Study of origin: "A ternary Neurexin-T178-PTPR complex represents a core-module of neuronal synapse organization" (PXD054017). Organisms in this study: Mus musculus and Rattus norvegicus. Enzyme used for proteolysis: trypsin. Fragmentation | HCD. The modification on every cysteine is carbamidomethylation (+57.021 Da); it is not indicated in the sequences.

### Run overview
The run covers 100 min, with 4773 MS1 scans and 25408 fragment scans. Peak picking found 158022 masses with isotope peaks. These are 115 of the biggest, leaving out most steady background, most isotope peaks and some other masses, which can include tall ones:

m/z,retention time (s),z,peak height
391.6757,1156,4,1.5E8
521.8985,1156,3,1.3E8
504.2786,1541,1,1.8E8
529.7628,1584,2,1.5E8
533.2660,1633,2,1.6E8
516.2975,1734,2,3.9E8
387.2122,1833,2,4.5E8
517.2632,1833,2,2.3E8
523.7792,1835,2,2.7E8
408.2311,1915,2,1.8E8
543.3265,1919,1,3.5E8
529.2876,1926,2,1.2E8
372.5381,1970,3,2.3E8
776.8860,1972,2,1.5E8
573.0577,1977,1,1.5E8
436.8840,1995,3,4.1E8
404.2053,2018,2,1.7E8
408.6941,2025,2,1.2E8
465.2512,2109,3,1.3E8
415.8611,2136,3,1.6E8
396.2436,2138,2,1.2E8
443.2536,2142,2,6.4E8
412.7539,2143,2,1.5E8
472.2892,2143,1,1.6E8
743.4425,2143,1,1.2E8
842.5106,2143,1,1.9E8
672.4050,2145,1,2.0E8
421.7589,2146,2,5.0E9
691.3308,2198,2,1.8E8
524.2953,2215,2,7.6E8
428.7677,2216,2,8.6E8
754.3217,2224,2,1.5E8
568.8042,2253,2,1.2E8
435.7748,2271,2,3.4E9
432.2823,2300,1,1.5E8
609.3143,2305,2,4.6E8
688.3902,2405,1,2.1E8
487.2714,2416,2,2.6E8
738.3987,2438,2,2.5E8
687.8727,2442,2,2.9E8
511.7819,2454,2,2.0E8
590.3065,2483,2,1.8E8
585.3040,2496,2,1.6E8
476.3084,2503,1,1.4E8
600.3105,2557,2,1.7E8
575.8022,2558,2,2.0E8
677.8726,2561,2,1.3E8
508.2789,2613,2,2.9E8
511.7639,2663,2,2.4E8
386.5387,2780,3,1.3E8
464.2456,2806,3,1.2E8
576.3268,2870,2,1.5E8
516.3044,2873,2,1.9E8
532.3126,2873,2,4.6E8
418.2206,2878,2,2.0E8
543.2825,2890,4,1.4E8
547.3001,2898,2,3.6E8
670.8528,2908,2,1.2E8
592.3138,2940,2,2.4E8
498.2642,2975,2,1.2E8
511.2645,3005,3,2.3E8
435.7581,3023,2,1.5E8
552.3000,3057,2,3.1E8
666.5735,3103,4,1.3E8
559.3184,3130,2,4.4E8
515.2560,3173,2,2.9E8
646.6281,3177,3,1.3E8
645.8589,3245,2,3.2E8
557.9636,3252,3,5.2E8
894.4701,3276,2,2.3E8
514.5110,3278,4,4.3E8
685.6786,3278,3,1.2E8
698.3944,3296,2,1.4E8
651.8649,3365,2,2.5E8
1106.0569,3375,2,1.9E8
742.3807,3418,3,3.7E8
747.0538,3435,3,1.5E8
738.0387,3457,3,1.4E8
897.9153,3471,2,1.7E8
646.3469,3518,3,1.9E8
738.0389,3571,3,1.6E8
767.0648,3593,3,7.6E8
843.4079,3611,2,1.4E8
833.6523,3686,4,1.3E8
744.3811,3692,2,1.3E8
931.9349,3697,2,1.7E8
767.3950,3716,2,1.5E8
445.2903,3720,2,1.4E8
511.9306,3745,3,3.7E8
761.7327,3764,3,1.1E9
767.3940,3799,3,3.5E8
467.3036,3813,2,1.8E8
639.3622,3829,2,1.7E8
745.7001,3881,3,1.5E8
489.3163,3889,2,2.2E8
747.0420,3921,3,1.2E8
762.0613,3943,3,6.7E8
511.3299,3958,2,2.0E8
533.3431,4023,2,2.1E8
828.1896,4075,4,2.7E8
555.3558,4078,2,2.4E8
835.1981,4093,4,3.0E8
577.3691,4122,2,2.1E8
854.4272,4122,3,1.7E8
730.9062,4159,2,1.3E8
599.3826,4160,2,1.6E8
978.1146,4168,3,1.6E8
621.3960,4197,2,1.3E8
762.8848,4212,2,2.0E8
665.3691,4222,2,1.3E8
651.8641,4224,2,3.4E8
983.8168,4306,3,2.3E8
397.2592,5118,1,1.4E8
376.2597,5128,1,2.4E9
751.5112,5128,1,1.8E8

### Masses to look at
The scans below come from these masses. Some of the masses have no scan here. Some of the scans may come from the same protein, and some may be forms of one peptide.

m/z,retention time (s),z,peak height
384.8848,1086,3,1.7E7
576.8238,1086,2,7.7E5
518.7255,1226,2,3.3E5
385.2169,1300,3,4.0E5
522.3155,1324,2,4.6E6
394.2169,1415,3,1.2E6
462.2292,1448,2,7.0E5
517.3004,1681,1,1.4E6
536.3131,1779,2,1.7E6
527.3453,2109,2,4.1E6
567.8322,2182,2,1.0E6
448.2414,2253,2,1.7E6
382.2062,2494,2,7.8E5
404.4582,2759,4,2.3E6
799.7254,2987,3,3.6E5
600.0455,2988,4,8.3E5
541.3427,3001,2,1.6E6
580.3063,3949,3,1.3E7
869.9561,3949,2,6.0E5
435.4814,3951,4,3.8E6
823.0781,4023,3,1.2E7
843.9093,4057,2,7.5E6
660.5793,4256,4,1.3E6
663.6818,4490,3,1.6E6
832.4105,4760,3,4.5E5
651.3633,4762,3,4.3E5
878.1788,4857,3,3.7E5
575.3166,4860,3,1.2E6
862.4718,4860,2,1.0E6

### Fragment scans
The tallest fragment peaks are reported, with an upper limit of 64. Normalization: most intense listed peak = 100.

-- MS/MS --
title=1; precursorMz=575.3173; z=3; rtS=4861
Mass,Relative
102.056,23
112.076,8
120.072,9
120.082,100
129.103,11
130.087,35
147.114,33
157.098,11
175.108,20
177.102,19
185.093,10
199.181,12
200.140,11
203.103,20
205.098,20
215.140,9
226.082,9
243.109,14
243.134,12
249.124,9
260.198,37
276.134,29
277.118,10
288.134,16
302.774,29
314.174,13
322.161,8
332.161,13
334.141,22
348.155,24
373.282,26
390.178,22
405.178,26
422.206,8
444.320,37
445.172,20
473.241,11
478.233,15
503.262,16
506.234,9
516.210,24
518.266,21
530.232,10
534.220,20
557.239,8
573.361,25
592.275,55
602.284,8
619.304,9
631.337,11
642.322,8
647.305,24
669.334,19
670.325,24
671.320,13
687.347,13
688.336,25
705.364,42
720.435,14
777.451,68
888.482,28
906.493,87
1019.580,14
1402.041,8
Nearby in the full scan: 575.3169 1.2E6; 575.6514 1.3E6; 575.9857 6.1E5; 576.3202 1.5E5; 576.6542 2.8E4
Fragment assignments:
147.114	y1
260.198	y2
373.282	y3
444.320	y4
573.361	y5
720.435	y6
777.451	y7
906.493	y8
1019.580	y9
203.103	b2
478.233	b4
592.275	b5
705.364	b6
129.103	y1-H2O
130.087	y1-NH3
888.482	y8-H2O
185.093	b2-H2O
332.161	b3-H2O
687.347	b6-H2O
688.336	b6-NH3
175.108	a2
177.102	internal GF-CO
205.098	internal GF
215.140	internal IE-CO
243.109	internal QN
243.134	internal IE
249.124	internal TF
276.134	internal FQ
277.118	internal FE
314.174	internal EAL
334.141	internal EGF
348.155	internal FEA
390.178	internal FQN
405.178	internal GFEA
503.262	internal FQNL
102.056	imm(E)
120.082	imm(F)
Proposed sequence: TTFQNLIEGFEALLK, almost certain

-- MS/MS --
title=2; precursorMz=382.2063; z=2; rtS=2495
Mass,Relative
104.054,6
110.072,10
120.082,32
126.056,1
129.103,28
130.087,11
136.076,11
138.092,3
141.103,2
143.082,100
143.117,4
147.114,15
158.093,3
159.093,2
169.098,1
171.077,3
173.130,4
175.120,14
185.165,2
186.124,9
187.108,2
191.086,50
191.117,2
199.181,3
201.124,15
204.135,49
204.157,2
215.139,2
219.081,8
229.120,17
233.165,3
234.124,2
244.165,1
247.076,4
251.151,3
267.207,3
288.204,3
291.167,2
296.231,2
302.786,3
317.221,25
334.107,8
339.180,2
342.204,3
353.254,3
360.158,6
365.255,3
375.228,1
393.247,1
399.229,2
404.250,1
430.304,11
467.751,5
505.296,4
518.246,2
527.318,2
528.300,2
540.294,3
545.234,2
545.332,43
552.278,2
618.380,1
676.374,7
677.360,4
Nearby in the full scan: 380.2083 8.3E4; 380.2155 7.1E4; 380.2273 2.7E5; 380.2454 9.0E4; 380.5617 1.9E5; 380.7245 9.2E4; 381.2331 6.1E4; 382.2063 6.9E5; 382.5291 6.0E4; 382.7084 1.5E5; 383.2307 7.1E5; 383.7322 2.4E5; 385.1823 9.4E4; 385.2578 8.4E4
Fragment assignments:
147.114	y1
204.135	y2
317.221	y3
430.304	y4
545.332	y5
676.374	y6
219.081	b2
334.107	b3
129.103	y1-H2O
130.087	y1-NH3
186.124	y2-H2O
187.108	y2-NH3
527.318	y5-H2O
528.300	y5-NH3
191.086	a2
201.124	internal DL-CO
229.120	internal DL
247.076	internal MD
342.204	internal DLL
360.158	internal MDL
399.229	internal DLLG
104.054	imm(M)
Proposed sequence: SMDLLGK, almost certain

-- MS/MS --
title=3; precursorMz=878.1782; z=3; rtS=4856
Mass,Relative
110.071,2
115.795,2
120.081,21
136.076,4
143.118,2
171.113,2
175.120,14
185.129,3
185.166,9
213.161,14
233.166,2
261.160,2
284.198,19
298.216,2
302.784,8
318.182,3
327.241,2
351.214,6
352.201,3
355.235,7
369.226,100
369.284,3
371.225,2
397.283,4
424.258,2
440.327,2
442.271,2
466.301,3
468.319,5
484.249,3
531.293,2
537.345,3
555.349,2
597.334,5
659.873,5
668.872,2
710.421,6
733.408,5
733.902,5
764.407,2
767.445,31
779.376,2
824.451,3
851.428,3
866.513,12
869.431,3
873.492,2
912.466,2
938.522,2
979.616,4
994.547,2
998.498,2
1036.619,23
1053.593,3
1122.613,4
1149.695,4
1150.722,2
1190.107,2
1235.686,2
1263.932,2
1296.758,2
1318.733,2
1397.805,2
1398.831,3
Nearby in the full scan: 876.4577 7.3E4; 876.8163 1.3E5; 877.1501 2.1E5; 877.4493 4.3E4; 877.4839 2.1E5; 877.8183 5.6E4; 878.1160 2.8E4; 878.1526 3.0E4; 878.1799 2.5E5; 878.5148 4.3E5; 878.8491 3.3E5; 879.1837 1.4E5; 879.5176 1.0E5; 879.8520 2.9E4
Fragment assignments:
175.120	y1
369.226	y3
484.249	y4
597.334	y5
710.421	y6
767.445	y7
866.513	y8
1036.619	y10
1149.695	y11
1296.758	y12
1397.805	y13
213.161	b2
284.198	b3
397.283	b4
468.319	b5
555.349	b6
824.451	b9
994.547	b11
1122.613	b12
1235.686	b13
351.214	y3-H2O
352.201	y3-NH3
537.345	b6-H2O
1318.733	b14-H2O
185.166	a2
369.284	a4
143.118	internal LG-CO
171.113	internal LG
185.129	internal LA
233.166	internal FL-CO
261.160	internal FL
318.182	internal FLG
120.081	imm(F)
Proposed sequence: VLALASGPDLGQLTFLGLVGIIDPPR, almost certain

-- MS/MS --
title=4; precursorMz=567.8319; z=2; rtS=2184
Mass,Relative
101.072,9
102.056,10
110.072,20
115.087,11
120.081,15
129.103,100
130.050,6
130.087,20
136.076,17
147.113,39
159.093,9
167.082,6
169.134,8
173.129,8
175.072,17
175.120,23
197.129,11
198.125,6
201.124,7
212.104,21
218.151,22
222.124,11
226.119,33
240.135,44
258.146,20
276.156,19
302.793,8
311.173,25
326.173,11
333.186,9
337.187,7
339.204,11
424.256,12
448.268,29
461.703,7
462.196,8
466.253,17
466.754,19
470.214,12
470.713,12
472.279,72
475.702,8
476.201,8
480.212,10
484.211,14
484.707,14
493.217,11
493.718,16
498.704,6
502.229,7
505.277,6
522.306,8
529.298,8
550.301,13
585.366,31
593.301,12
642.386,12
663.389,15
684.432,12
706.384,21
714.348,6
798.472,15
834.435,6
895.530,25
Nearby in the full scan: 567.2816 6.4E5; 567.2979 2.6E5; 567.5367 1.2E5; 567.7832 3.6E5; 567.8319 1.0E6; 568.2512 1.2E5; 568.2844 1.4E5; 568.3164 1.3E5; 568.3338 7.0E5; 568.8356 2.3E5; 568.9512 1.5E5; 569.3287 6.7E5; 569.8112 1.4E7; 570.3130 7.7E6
Fragment assignments:
147.113	y1
276.156	y2
472.279	y4
585.366	y5
684.432	y6
798.472	y7
895.530	y8
448.268	y8^2+
240.135	b2
337.187	b3
550.301	b5
663.389	b6
129.103	y1-H2O
130.087	y1-NH3
258.146	y2-H2O
222.124	b2-H2O
522.306	a5
311.173	internal PNV
326.173	internal PVE
424.256	internal PNVL
101.072	imm(Q)
102.056	imm(E)
Proposed sequence: [-17.0265]-QKPNVLPVEK, almost certain

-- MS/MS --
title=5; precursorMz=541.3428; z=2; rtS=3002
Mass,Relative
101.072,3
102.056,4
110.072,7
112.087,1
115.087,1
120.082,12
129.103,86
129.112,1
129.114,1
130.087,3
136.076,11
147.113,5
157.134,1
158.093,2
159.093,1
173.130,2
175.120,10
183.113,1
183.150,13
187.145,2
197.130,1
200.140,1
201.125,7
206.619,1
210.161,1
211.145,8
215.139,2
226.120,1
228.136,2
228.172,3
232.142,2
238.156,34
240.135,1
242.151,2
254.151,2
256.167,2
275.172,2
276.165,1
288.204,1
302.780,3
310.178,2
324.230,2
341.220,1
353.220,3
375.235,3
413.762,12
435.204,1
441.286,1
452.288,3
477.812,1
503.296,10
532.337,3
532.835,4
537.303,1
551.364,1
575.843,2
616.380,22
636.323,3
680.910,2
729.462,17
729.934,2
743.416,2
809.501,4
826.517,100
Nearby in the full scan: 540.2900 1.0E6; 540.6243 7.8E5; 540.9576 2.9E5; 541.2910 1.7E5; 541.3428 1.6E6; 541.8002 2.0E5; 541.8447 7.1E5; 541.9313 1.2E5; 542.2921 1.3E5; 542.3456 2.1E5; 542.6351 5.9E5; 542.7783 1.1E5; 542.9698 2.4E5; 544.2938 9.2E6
Fragment assignments:
175.120	y1
276.165	y2
375.235	y3
503.296	y4
616.380	y5
729.462	y6
826.517	y7
413.762	y7^2+
477.812	y8^2+
256.167	b2
353.220	b3
158.093	y1-NH3
238.156	b2-H2O
228.172	a2
532.337	prec-H2O^2+
173.130	internal VT-CO
183.113	internal VT-H2O
183.150	internal PL-CO
200.140	internal QV-CO
201.125	internal VT
211.145	internal PL
228.136	internal QV
242.151	internal LQ
324.230	internal PLL
341.220	internal LQV
452.288	internal PLLQ
101.072	imm(Q)
112.087	imm(R-NH3)
129.114	imm(R)
532.835	prec-H2O^2+ isotope
Proposed sequence: [+27.9949]-VKPLLQVTR, highly likely

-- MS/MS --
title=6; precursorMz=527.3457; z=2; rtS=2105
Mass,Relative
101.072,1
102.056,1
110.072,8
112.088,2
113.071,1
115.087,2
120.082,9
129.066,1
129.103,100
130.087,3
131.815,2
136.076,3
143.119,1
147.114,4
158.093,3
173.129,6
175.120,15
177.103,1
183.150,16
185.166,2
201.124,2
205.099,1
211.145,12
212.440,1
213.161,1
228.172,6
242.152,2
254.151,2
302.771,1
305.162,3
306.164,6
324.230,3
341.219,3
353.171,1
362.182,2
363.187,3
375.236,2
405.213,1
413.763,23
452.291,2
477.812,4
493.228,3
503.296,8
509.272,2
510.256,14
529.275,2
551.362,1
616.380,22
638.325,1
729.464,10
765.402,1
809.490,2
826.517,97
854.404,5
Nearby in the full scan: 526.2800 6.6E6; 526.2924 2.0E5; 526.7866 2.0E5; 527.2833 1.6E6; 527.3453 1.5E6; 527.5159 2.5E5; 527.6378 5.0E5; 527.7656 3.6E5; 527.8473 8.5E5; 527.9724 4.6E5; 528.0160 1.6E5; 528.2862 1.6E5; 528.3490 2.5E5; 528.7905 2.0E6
Against scan 5, the neutral mass is about 27.99 Da lighter. Recurring here: that scan's y1, y3, y4, y5, y6, y7, y7^2+ and y8^2+. Moved by the same mass: scan 5's b2 to 228.172.
Fragment assignments:
175.120	y1
375.236	y3
503.296	y4
616.380	y5
729.464	y6
826.517	y7
413.763	y7^2+
477.812	y8^2+
228.172	b2
158.093	y1-NH3
809.490	y7-NH3
211.145	b2-NH3
173.129	internal VT-CO
201.124	internal VT
242.152	internal LQ
324.230	internal PLL
341.219	internal LQV
452.291	internal PLLQ
551.362	internal PLLQV
101.072	imm(Q)
112.088	imm(R-NH3)
Proposed sequence: VKPLLQVTR, almost certain

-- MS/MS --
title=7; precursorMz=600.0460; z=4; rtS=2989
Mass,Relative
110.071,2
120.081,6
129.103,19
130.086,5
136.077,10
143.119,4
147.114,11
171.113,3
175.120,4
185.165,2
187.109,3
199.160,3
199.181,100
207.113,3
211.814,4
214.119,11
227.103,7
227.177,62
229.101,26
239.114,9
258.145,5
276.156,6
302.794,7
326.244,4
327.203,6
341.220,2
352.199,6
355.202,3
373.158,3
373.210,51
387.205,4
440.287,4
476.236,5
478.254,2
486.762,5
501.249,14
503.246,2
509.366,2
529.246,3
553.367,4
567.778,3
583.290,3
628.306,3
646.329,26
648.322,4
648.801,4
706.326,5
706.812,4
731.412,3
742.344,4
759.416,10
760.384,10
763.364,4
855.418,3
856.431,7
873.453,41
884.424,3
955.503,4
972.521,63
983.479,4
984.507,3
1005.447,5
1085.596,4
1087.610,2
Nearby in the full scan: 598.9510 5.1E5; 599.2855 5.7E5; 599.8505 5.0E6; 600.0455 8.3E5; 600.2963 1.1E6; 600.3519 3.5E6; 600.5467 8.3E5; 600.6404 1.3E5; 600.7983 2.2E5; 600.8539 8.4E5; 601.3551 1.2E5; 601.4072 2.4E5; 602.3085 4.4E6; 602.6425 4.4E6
Fragment assignments:
147.114	y1
276.156	y2
476.236	y4
1005.447	y9
648.801	y11^2+
706.326	y12^2+
628.306	y17^3+
239.114	b2
352.199	b3
873.453	b8
503.246	b13^3+
129.103	y1-H2O
130.086	y1-NH3
258.145	y2-H2O
742.344	b7-H2O
501.249	internal HIYS
110.071	imm(H)
136.077	imm(Y)
Proposed sequence: THIYSGTLLDYKDDEGIAEEK, almost certain

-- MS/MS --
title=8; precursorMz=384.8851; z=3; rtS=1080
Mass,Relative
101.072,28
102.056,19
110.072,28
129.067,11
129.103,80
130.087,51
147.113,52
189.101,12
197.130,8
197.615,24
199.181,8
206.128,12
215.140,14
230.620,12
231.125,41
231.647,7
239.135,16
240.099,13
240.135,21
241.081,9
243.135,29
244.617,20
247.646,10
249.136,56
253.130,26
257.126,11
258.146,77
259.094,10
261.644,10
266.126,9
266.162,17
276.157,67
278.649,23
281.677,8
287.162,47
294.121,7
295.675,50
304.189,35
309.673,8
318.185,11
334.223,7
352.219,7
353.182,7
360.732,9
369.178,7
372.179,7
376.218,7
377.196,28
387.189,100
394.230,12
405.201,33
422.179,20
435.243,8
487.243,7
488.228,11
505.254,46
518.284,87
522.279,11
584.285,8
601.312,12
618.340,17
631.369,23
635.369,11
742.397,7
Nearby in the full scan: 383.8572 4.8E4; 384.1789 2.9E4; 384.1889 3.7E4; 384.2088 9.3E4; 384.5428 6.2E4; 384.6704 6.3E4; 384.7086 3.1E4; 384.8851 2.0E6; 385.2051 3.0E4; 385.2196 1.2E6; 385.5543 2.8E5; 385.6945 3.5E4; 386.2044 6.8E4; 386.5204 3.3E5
Fragment assignments:
147.113	y1
276.157	y2
405.201	y3
518.284	y4
631.369	y5
266.162	b2
197.615	b3^2+
522.279	b4
261.644	b4^2+
635.369	b5
318.185	b5^2+
129.103	y1-H2O
130.087	y1-NH3
258.146	y2-H2O
387.189	y3-H2O
742.397	y6-NH3
435.243	y7-H2O^2+
249.136	b2-NH3
377.196	b3-NH3
189.101	b3-NH3^2+
505.254	b4-NH3
253.130	b4-NH3^2+
618.340	b5-NH3
309.673	b5-NH3^2+
215.140	internal LE-CO
241.081	internal EE-H2O
243.135	internal LE
257.126	internal QQ
259.094	internal EE
266.126	internal HQ
372.179	internal LEE
101.072	imm(Q)
102.056	imm(E)
110.072	imm(H)
Proposed sequence: KHQQLLEEK, almost certain

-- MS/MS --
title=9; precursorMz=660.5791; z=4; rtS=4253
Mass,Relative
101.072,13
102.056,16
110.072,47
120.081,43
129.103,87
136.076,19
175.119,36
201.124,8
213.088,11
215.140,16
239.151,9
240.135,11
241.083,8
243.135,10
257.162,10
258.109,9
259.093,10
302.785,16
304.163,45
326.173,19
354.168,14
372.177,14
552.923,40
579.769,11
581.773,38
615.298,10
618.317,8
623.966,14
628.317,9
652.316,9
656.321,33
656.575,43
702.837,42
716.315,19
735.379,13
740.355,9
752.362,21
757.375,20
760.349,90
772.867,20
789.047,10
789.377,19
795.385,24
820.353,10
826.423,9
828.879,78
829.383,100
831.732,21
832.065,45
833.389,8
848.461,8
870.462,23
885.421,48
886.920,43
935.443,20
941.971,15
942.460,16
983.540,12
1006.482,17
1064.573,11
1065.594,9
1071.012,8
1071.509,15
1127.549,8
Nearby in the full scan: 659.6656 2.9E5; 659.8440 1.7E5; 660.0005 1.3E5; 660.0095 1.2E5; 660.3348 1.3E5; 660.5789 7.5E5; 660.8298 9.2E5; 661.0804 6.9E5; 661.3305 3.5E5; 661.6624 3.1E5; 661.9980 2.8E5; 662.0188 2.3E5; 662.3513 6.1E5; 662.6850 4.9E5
Fragment assignments:
175.119	y1
304.163	y2
581.773	y9^2+
702.837	y11^2+
760.349	y12^2+
828.879	y13^2+
552.923	y13^3+
885.421	y14^2+
941.971	y15^2+
628.317	y15^3+
1006.482	y16^2+
1071.012	y17^2+
1127.549	y18^2+
257.162	b2
757.375	b6
870.462	b7
983.540	b8
618.317	b10^2+
239.151	b2-H2O
240.135	b2-NH3
740.355	b6-NH3
656.321	prec-NH3^4+
215.140	internal EL-CO
241.083	internal EE-H2O
243.135	internal EL
258.109	internal QE
259.093	internal EE
354.168	internal ELE-H2O
372.177	internal ELE
101.072	imm(Q)
102.056	imm(E)
110.072	imm(H)
656.575	prec-NH3^4+ isotope
829.383	y13^2+ isotope
1071.509	y17^2+ isotope
Proposed sequence: KQELEEILHDLESRVEEEEER, almost certain

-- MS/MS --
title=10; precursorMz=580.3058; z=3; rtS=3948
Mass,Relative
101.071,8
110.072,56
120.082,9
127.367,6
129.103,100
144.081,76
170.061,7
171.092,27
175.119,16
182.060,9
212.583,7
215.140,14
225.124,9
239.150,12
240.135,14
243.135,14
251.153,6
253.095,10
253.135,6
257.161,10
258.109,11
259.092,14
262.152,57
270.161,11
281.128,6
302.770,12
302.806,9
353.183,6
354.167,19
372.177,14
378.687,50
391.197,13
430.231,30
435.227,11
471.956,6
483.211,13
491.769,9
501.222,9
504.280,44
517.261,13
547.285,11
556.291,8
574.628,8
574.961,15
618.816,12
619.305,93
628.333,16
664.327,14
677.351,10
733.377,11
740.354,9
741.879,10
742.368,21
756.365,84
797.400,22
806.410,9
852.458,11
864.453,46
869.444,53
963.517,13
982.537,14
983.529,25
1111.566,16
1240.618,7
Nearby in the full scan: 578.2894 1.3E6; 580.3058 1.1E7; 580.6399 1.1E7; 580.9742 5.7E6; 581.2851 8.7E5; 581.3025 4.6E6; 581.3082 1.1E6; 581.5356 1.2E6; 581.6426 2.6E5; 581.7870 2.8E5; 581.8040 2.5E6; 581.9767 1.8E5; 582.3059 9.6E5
Relative to scan 9, this peptide measures about 900.39 Da lighter. Recurring here: scan 9's b2, b8 and y1. Moved by the same mass, divided by the ion's charge: that scan's y13^2+ to 378.687 (y6^2+ here), y14^2+ to 435.227 (y7^2+ here), y15^2+ to 491.769 (y8^2+ here), y16^2+ to 556.291 (y9^2+ here), y18^2+ to 677.351 (y11^2+ here).
Fragment assignments:
175.119	y1
262.152	y2
391.197	y3
504.280	y4
619.305	y5
756.365	y6
378.687	y6^2+
869.444	y7
435.227	y7^2+
982.537	y8
491.769	y8^2+
1111.566	y9
556.291	y9^2+
1240.618	y10
677.351	y11^2+
741.879	y12^2+
257.161	b2
628.333	b5
983.529	b8
547.285	y9-H2O^2+
797.400	y13-NH3^2+
239.150	b2-H2O
240.135	b2-NH3
740.354	b6-NH3
852.458	b7-H2O
574.628	prec-NH3^3+
215.140	internal EL-CO
225.124	internal EL-H2O
243.135	internal EL
251.153	internal LH
253.095	internal HD
258.109	internal QE
259.092	internal EE
354.167	internal ELE-H2O
372.177	internal ELE
501.222	internal ELEE
101.071	imm(Q)
110.072	imm(H)
574.961	prec-NH3^3+ isotope
Proposed sequence: KQELEEILHDLESR, almost certain

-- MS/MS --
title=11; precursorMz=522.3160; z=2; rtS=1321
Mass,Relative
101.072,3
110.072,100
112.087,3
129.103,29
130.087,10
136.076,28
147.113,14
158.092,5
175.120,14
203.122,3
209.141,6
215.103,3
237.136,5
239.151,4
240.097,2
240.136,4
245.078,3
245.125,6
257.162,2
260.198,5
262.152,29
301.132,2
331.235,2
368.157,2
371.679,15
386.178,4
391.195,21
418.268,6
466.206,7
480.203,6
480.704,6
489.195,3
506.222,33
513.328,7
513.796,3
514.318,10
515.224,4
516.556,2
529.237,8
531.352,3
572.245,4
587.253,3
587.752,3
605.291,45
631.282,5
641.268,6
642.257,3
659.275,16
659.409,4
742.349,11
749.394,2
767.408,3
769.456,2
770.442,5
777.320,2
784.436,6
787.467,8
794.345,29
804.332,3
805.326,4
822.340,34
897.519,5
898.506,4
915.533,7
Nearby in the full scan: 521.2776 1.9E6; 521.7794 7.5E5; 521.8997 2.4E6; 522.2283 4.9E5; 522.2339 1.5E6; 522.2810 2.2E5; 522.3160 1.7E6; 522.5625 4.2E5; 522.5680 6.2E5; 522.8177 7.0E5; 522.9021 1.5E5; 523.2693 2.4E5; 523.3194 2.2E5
Fragment assignments:
147.113	y1
260.198	y2
331.235	y3
418.268	y4
531.352	y5
659.409	y6
787.467	y7
915.533	y8
257.162	b2
784.436	b7
897.519	b8
129.103	y1-H2O
130.087	y1-NH3
769.456	y7-H2O
770.442	y7-NH3
898.506	y8-NH3
239.151	b2-H2O
240.136	b2-NH3
767.408	b7-NH3
101.072	imm(Q)
Proposed sequence: KQQQLSALK, almost certain

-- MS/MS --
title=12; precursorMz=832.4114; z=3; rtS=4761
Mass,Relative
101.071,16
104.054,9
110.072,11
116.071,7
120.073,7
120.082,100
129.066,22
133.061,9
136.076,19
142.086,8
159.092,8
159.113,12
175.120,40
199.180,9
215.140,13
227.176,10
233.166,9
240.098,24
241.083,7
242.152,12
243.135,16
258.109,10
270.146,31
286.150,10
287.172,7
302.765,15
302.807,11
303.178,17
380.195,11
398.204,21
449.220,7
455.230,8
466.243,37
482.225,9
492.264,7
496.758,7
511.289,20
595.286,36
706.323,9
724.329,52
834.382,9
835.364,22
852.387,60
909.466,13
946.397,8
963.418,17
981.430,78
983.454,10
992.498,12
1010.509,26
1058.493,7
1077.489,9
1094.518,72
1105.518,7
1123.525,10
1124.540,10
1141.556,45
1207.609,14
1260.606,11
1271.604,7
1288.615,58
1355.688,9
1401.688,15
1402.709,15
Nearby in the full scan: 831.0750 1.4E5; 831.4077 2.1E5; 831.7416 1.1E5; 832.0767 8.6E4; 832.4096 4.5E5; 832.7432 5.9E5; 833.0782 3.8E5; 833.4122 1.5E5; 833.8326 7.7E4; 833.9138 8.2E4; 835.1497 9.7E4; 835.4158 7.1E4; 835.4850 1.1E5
Fragment assignments:
175.120	y1
303.178	y2
466.243	y3
595.286	y4
724.329	y5
852.387	y6
981.430	y7
1094.518	y8
1207.609	y9
142.086	b1
270.146	b2
398.204	b3
511.289	b4
909.466	b7
455.230	b7^2+
1010.509	b8
1141.556	b9
1288.615	b10
1401.688	b11
286.150	y2-NH3
449.220	y3-NH3
706.323	y5-H2O
834.382	y6-H2O
835.364	y6-NH3
963.418	y7-H2O
1077.489	y8-NH3
380.195	b3-H2O
992.498	b8-H2O
496.758	b8-H2O^2+
1123.525	b9-H2O
1271.604	b10-NH3
242.152	a2
199.180	internal IL-CO
215.140	internal LE-CO
227.176	internal IL
240.098	internal EQ-H2O
243.135	internal LE
258.109	internal EQ
101.071	imm(Q)
104.054	imm(M)
110.072	imm(H)
120.082	imm(F)
136.076	imm(Y)
Proposed sequence: [+27.9949]-LQQLFNHTMFILEQEEYQR, highly likely

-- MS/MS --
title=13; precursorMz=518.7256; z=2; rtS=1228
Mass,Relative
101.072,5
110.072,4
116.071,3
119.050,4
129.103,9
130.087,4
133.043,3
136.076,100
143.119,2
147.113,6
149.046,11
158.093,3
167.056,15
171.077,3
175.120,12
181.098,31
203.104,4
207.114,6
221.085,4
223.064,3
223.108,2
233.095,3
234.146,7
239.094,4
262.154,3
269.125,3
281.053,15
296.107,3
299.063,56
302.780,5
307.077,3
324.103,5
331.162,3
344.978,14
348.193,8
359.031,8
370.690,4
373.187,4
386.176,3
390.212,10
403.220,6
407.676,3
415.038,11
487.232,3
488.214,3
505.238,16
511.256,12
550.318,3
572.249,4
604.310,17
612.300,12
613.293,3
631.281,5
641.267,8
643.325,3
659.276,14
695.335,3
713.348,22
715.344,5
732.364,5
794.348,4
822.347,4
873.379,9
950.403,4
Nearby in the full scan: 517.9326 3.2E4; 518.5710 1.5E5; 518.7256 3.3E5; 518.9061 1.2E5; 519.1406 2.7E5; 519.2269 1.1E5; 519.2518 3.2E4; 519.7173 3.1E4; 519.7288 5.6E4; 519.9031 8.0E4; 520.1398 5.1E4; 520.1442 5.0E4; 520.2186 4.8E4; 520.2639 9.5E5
Fragment assignments:
147.113	y1
234.146	y2
348.193	y3
511.256	y4
612.300	y5
713.348	y6
873.379	y7
324.103	b2
129.103	y1-H2O
130.087	y1-NH3
331.162	y3-NH3
695.335	y6-H2O
296.107	a2
133.043	imm(C(cam))
136.076	imm(Y)
Proposed sequence: YCTTYNSK, almost certain
Looks chimeric with: NRDEGSYQVDQSR/3 at m/z 518.57, with y1 175.120, y2 262.154, y3 390.212, y4 505.238, y5 604.310, b6 659.276, y6 732.364, b7 822.347, b8 950.403

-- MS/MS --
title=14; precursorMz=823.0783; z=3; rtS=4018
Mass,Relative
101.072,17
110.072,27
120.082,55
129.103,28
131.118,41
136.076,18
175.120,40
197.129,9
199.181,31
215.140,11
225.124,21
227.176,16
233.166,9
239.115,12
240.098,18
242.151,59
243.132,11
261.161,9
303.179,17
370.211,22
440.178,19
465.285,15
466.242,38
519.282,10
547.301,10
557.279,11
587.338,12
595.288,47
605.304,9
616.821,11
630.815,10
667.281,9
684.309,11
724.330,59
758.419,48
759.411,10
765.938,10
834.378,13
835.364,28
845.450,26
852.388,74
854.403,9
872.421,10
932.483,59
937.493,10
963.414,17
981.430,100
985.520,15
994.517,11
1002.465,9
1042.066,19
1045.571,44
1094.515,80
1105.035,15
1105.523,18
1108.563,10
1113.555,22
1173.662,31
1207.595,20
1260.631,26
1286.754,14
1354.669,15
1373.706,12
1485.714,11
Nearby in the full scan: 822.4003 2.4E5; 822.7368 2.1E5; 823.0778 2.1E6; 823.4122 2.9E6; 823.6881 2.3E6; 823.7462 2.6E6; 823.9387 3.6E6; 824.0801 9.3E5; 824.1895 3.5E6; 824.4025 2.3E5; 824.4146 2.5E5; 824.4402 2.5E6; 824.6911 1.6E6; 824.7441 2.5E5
Compared with scan 12, the neutral mass is about 28.00 Da lighter. The peaks in common include scan 12's y2, y3, y4, y5, y6, y7, y8 and y9. Shifted by that mass: scan 12's b2 to 242.151, b3 to 370.211, b9 to 1113.555, b10 to 1260.631, b11 to 1373.706.
Fragment assignments:
175.120	y1
303.179	y2
466.242	y3
595.288	y4
724.330	y5
852.388	y6
981.430	y7
1094.515	y8
1207.595	y9
1354.669	y10
1485.714	y11
242.151	b2
370.211	b3
1113.555	b9
557.279	b9^2+
1260.631	b10
630.815	b10^2+
1373.706	b11
834.378	y6-H2O
835.364	y6-NH3
963.414	y7-H2O
1105.035	y17-NH3^2+
225.124	b2-NH3
465.285	b4-H2O
199.181	internal IL-CO
227.176	internal IL
233.166	internal LF-CO
239.115	internal HT
261.161	internal LF
101.072	imm(Q)
110.072	imm(H)
120.082	imm(F)
136.076	imm(Y)
Proposed sequence: LQQLFNHTMFILEQEEYQR, almost certain

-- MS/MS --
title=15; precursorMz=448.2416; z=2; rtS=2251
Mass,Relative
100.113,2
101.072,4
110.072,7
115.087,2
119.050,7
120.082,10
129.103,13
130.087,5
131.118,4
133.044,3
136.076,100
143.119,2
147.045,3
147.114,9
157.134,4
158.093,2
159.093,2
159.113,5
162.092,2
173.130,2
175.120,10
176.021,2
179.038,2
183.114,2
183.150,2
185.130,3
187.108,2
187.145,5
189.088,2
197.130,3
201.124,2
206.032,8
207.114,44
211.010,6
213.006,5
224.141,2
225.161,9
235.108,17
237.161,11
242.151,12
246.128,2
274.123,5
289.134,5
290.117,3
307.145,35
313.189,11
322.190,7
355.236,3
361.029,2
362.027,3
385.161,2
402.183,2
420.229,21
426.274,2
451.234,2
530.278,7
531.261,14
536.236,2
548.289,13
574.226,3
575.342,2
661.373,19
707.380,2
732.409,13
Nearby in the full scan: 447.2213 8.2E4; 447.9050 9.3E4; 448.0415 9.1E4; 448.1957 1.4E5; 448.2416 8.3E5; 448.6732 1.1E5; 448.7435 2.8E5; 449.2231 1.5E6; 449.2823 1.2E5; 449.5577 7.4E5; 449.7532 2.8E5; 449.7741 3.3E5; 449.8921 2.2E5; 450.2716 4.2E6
Fragment assignments:
147.114	y1
307.145	y2
420.229	y3
548.289	y4
661.373	y5
732.409	y6
235.108	b2
129.103	y1-H2O
130.087	y1-NH3
289.134	y2-H2O
290.117	y2-NH3
530.278	y4-H2O
531.261	y4-NH3
207.114	a2
157.134	internal AI-CO
185.130	internal AI
242.151	internal IQ
246.128	internal IC-CO
274.123	internal IC
313.189	internal AIQ
355.236	internal IQI
402.183	internal QIC
426.274	internal AIQI
101.072	imm(Q)
133.044	imm(C(cam))
136.076	imm(Y)
Proposed sequence: YAIQICK, highly likely; or YALQICK, less likely

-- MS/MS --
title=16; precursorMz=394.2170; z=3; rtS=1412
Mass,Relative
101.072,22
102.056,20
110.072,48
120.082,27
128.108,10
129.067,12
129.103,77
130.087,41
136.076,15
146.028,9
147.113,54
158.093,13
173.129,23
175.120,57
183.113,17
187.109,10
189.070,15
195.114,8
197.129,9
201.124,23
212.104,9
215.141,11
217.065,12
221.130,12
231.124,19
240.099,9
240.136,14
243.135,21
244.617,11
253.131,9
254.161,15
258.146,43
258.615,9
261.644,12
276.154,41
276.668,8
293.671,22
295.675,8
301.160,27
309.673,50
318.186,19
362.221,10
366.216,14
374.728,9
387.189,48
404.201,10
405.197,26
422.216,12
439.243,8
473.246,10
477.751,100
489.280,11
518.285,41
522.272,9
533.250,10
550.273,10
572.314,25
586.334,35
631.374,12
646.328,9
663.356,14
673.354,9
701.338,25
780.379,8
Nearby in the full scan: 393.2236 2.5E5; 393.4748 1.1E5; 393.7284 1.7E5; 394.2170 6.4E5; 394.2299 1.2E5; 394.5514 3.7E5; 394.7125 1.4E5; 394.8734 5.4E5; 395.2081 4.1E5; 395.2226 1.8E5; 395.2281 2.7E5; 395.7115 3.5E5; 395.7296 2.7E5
Against scan 8, the neutral mass is about 28.00 Da heavier. Recurring here: scan 8's y1, y2, y3, y4 and y5. Shifted by that mass: scan 8's b4 to 550.273, b5 to 663.356.
Fragment assignments:
147.113	y1
276.154	y2
405.197	y3
518.285	y4
631.374	y5
422.216	b3
550.273	b4
663.356	b5
130.087	y1-NH3
258.146	y2-H2O
387.189	y3-H2O
404.201	b3-H2O
533.250	b4-NH3
646.328	b5-NH3
129.103	a1
101.072	imm(Q)
102.056	imm(E)
110.072	imm(H)
Proposed sequence: K[+27.9949]HQQLLEEK, about even; or [+27.9949]-KHQQLLEEK, less likely

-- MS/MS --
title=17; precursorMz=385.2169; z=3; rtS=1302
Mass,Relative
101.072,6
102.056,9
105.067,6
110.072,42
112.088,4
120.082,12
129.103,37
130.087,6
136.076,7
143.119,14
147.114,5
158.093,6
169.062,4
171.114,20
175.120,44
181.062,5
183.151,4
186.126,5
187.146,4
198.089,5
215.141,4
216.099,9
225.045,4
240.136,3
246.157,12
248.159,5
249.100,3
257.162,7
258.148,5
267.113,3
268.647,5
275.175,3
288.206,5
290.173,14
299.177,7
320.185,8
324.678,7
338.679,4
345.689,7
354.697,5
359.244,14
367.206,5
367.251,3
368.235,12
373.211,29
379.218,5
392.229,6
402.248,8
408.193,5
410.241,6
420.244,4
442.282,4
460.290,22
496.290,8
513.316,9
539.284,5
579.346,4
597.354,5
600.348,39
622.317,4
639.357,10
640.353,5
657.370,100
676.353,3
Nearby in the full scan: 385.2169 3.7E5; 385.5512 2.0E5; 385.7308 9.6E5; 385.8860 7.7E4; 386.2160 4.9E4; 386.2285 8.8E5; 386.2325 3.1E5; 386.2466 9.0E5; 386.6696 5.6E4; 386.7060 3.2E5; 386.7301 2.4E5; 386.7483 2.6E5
Fragment assignments:
175.120	y1
246.157	y2
359.244	y3
460.290	y4
597.354	y5
299.177	y5^2+
420.244	y7^2+
158.093	y1-NH3
442.282	y4-H2O
579.346	y5-H2O
290.173	y5-H2O^2+
354.697	y6-H2O^2+
169.062	b2-H2O
410.241	b4-H2O
539.284	b5-H2O
676.353	b6-H2O
338.679	b6-H2O^2+
102.056	a1
379.218	prec-H2O^3+
110.072	imm(H)
112.088	imm(R-NH3)
Proposed sequence: EGKLEHTLAR, almost certain

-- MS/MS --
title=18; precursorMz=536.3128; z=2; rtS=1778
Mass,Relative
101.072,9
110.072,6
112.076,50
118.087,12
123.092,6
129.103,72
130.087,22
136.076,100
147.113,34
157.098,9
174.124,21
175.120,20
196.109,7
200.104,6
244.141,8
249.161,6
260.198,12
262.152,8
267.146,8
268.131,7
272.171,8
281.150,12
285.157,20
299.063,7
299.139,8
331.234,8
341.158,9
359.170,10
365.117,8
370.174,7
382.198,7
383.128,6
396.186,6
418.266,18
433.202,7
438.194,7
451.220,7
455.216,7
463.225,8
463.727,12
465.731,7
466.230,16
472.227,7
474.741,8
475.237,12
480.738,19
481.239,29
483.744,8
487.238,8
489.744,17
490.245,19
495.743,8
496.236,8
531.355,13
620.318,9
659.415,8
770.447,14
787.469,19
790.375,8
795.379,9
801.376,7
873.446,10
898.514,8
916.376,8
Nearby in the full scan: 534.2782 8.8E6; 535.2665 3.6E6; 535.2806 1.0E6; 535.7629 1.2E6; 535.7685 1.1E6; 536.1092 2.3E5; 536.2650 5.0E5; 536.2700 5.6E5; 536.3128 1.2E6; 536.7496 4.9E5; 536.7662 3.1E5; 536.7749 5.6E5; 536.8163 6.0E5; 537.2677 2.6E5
Relative to scan 11, the neutral mass is about 27.99 Da heavier. The peaks in common include that scan's y1, y2, y3, y4, y5, y6 and y7. Moved by the same mass: scan 11's b2 to 285.157.
Fragment assignments:
147.113	y1
260.198	y2
331.234	y3
418.266	y4
531.355	y5
659.415	y6
787.469	y7
157.098	b1
285.157	b2
130.087	y1-NH3
770.447	y7-NH3
898.514	y8-NH3
267.146	b2-H2O
268.131	b2-NH3
396.186	b3-NH3
129.103	a1
101.072	imm(Q)
Proposed sequence: [+27.9949]-KQQQLSALK, more likely than not; or K[+27.9949]QQQLSALK, less likely

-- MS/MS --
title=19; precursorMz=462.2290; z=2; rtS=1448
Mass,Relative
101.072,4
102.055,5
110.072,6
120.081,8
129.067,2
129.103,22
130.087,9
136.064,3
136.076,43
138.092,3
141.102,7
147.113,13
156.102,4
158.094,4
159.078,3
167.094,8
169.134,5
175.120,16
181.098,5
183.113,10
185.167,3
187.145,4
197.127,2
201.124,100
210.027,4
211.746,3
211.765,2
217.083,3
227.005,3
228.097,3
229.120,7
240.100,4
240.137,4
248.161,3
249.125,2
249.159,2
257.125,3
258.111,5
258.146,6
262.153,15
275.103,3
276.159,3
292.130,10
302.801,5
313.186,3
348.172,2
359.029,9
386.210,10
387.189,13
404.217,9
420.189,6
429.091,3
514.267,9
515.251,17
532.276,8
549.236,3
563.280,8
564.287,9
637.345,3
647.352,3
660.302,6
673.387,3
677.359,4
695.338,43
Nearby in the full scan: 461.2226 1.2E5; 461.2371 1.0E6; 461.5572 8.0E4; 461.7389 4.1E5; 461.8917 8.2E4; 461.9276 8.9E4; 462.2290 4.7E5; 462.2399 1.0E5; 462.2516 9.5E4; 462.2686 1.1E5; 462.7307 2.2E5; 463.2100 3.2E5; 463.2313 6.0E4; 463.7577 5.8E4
Fragment assignments:
147.113	y1
276.159	y2
404.217	y3
532.276	y4
695.338	y5
348.172	y5^2+
229.120	b2
129.103	y1-H2O
130.087	y1-NH3
258.146	y2-H2O
386.210	y3-H2O
387.189	y3-NH3
514.267	y4-H2O
515.251	y4-NH3
201.124	a2
240.100	internal QE-H2O
257.125	internal QQ
258.111	internal QE
292.130	internal YQ
420.189	internal YQQ
549.236	internal YQQE
101.072	imm(Q)
102.055	imm(E)
136.076	imm(Y)
Proposed sequence: DLYQQEK, highly likely

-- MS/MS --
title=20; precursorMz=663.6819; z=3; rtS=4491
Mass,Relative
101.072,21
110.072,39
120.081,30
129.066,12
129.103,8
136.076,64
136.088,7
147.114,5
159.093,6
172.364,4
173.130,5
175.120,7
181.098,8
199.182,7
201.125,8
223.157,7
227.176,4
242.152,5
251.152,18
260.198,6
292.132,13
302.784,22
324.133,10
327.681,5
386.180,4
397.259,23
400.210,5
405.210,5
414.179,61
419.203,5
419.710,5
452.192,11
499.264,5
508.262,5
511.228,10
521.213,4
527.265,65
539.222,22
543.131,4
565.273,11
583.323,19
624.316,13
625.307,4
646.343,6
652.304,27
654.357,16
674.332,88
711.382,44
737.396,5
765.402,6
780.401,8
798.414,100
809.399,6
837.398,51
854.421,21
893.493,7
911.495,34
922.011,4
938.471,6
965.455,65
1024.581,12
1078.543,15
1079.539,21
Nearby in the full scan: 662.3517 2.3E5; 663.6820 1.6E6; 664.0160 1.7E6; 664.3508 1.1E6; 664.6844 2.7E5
Fragment assignments:
147.114	y1
260.198	y2
397.259	y3
583.323	y5
654.357	y6
327.681	y6^2+
711.382	y7
798.414	y8
911.495	y9
1024.581	y10
414.179	b3
527.265	b4
674.332	b5
837.398	b6
419.203	b6^2+
965.455	b7
1078.543	b8
129.103	y1-H2O
780.401	y8-H2O
893.493	y9-H2O
386.180	a3
809.399	a6
129.066	internal GA
173.130	internal LS-CO
199.182	internal LL-CO
201.125	internal LS
223.157	internal HI-CO
227.176	internal LL
242.152	internal QL
251.152	internal HI
292.132	internal YQ
324.133	internal GEH
101.072	imm(Q)
110.072	imm(H)
120.081	imm(F)
136.076	imm(Y)
Proposed sequence: [+27.9949]-TFHIFYQLLSGAGEHLK, highly likely

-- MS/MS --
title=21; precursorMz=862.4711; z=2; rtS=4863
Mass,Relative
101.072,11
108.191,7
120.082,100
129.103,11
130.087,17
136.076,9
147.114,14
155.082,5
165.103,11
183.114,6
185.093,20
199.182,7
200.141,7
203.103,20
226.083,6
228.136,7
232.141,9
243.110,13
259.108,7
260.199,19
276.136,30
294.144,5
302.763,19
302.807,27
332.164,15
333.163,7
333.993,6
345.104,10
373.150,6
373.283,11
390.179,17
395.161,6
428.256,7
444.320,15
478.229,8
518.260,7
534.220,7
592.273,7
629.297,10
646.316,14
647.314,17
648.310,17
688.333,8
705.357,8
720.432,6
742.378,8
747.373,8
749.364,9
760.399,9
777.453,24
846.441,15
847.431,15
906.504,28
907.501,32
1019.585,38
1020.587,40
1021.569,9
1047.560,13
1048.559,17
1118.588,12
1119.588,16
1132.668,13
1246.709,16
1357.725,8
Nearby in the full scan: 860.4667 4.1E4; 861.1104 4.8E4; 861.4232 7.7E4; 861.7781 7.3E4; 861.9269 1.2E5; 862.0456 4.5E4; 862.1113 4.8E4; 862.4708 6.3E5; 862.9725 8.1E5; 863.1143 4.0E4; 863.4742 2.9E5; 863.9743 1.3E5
The same neutral mass as scan 1, at another charge and at about the same time. The peaks in common include scan 1's y1, y2, y3, y4, y6, y7, y8 and y9.
Fragment assignments:
147.114	y1
260.199	y2
373.283	y3
444.320	y4
720.432	y6
777.453	y7
906.504	y8
1019.585	y9
1132.668	y10
1246.709	y11
203.103	b2
478.229	b4
592.273	b5
705.357	b6
129.103	y1-H2O
130.087	y1-NH3
185.093	b2-H2O
332.164	b3-H2O
688.333	b6-NH3
200.141	internal NL-CO
228.136	internal NL
243.110	internal QN
276.136	internal FQ
390.179	internal FQN
101.072	imm(Q)
120.082	imm(F)
907.501	y8 isotope
1020.587	y9 isotope
Proposed sequence: TTFQNLIEGFEALLK, almost certain

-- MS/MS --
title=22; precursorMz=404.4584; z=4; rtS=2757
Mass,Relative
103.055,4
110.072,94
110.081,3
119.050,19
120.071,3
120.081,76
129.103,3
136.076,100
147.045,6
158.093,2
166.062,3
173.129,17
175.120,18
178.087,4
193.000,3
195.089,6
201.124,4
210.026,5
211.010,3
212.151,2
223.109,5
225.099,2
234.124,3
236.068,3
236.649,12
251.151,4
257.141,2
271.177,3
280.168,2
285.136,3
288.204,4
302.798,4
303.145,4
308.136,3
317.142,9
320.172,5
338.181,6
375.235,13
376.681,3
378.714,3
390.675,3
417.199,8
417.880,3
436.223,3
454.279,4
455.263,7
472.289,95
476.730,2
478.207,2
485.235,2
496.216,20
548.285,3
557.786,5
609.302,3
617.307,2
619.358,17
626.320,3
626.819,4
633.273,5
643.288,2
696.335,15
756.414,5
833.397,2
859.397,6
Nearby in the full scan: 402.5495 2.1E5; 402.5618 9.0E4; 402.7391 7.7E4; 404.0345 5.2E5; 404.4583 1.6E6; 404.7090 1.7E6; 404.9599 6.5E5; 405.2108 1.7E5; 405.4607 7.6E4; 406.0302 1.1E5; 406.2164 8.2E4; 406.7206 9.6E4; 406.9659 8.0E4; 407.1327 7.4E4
Fragment assignments:
175.120	y1
288.204	y2
375.235	y3
472.289	y4
236.649	y4^2+
619.358	y5
756.414	y6
378.714	y6^2+
436.223	y7^2+
557.786	y10^2+
626.320	y11^2+
417.880	y11^3+
859.397	b8
158.093	y1-NH3
271.177	y2-NH3
454.279	y4-H2O
455.263	y4-NH3
617.307	y11-H2O^2+
223.109	a2
173.129	internal SL-CO
195.089	internal HG
201.124	internal SL
251.151	internal LH
257.141	internal HF-CO
285.136	internal HF
320.172	internal SLH-H2O
338.181	internal SLH
110.072	imm(H)
120.081	imm(F)
136.076	imm(Y)
626.819	y11^2+ isotope
Proposed sequence: YSLHGSVDHFPSLR, almost certain

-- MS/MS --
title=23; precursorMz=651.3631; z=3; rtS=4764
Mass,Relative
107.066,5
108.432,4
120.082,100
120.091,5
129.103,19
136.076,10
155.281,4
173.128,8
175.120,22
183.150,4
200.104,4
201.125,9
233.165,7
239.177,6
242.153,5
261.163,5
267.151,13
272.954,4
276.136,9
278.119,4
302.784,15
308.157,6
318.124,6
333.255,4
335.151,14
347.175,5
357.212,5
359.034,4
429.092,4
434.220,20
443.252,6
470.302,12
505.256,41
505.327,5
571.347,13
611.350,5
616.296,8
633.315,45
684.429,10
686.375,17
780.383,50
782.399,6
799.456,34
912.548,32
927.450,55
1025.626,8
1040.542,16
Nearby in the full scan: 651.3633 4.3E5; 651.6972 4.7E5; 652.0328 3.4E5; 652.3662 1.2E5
Fragment assignments:
175.120	y1
335.151	y2
434.220	y3
505.256	y4
633.315	y5
780.383	y6
927.450	y7
1040.542	y8
357.212	b3
470.302	b4
571.347	b5
686.375	b6
799.456	b7
912.548	b8
1025.626	b9
318.124	y2-NH3
616.296	y5-NH3
201.125	a2
200.104	internal QA
233.165	internal IF-CO
261.163	internal IF
276.136	internal FQ
347.175	internal FQA
443.252	internal ITDI
120.082	imm(F)
Proposed sequence: DLKITDIIIFFQAVCR, almost certain

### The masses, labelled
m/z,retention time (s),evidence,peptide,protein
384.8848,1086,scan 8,KHQQLLEEK,Myh10
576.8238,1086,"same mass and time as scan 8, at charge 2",KHQQLLEEK,Myh10
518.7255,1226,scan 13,YCTTYNSK,Atp2c1
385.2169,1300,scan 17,EGKLEHTLAR,Atp2c1
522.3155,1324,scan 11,KQQQLSALK,Myh10
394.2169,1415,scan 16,K[+27.9949]HQQLLEEK (site uncertain),Myh10
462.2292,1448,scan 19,DLYQQEK,Atp2c1
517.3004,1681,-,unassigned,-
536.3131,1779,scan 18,[+27.9949]-KQQQLSALK (site uncertain),Myh10
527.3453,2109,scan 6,VKPLLQVTR,Myh10 (or a close relative)
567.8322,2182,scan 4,[-17.0265]-QKPNVLPVEK,Jak1
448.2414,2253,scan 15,YAIQICK,Jak1 (or a close relative)
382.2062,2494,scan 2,SMDLLGK,Atp2c1
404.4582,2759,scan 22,YSLHGSVDHFPSLR,Jak1
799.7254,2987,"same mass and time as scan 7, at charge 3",THIYSGTLLDYKDDEGIAEEK,Jak1
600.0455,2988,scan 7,THIYSGTLLDYKDDEGIAEEK,Jak1
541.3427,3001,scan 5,[+27.9949]-VKPLLQVTR,Myh10 (or a close relative)
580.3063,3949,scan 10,KQELEEILHDLESR,Myh10
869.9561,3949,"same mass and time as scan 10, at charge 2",KQELEEILHDLESR,Myh10
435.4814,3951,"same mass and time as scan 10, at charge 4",KQELEEILHDLESR,Myh10
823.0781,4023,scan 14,LQQLFNHTMFILEQEEYQR,Myh10 (or a close relative)
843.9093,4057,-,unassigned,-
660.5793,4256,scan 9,KQELEEILHDLESRVEEEEER,Myh10
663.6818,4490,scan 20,[+27.9949]-TFHIFYQLLSGAGEHLK,Myh10
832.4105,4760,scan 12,[+27.9949]-LQQLFNHTMFILEQEEYQR,Myh10 (or a close relative)
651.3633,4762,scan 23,DLKITDIIIFFQAVCR,Myh10
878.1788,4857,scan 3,VLALASGPDLGQLTFLGLVGIIDPPR,a variant or close relative of Atp2c1
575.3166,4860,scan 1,TTFQNLIEGFEALLK,Jak1
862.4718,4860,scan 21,TTFQNLIEGFEALLK,Jak1

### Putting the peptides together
- Scans 1, 4, 7, 15, 21 and 22: 5 peptides of Tyrosine-protein kinase (Jak1, A6JRN2, Rattus norvegicus). These scans cover residues 326-335, 506-519, 594-614, 982-988 and 1139-1153 of its 1153 residues. 1 of the peptides could also come from a close relative.
- Scans 2, 3, 13, 17 and 19: 5 peptides of Calcium-transporting ATPase type 2C member 1 (Atp2c1, Q64566, Rattus norvegicus) or of its close relatives.
- Scans 5, 6, 8, 9, 10, 11, 12, 14, 16, 18, 20 and 23: 8 peptides of Myosin-10 (Myh10, Q61879, Mus musculus). These scans cover residues 280-296, 483-501, 783-798, 809-817, 841-849, 881-889 and 917-937 of its 1976 residues. 2 of the peptides could also come from a close relative.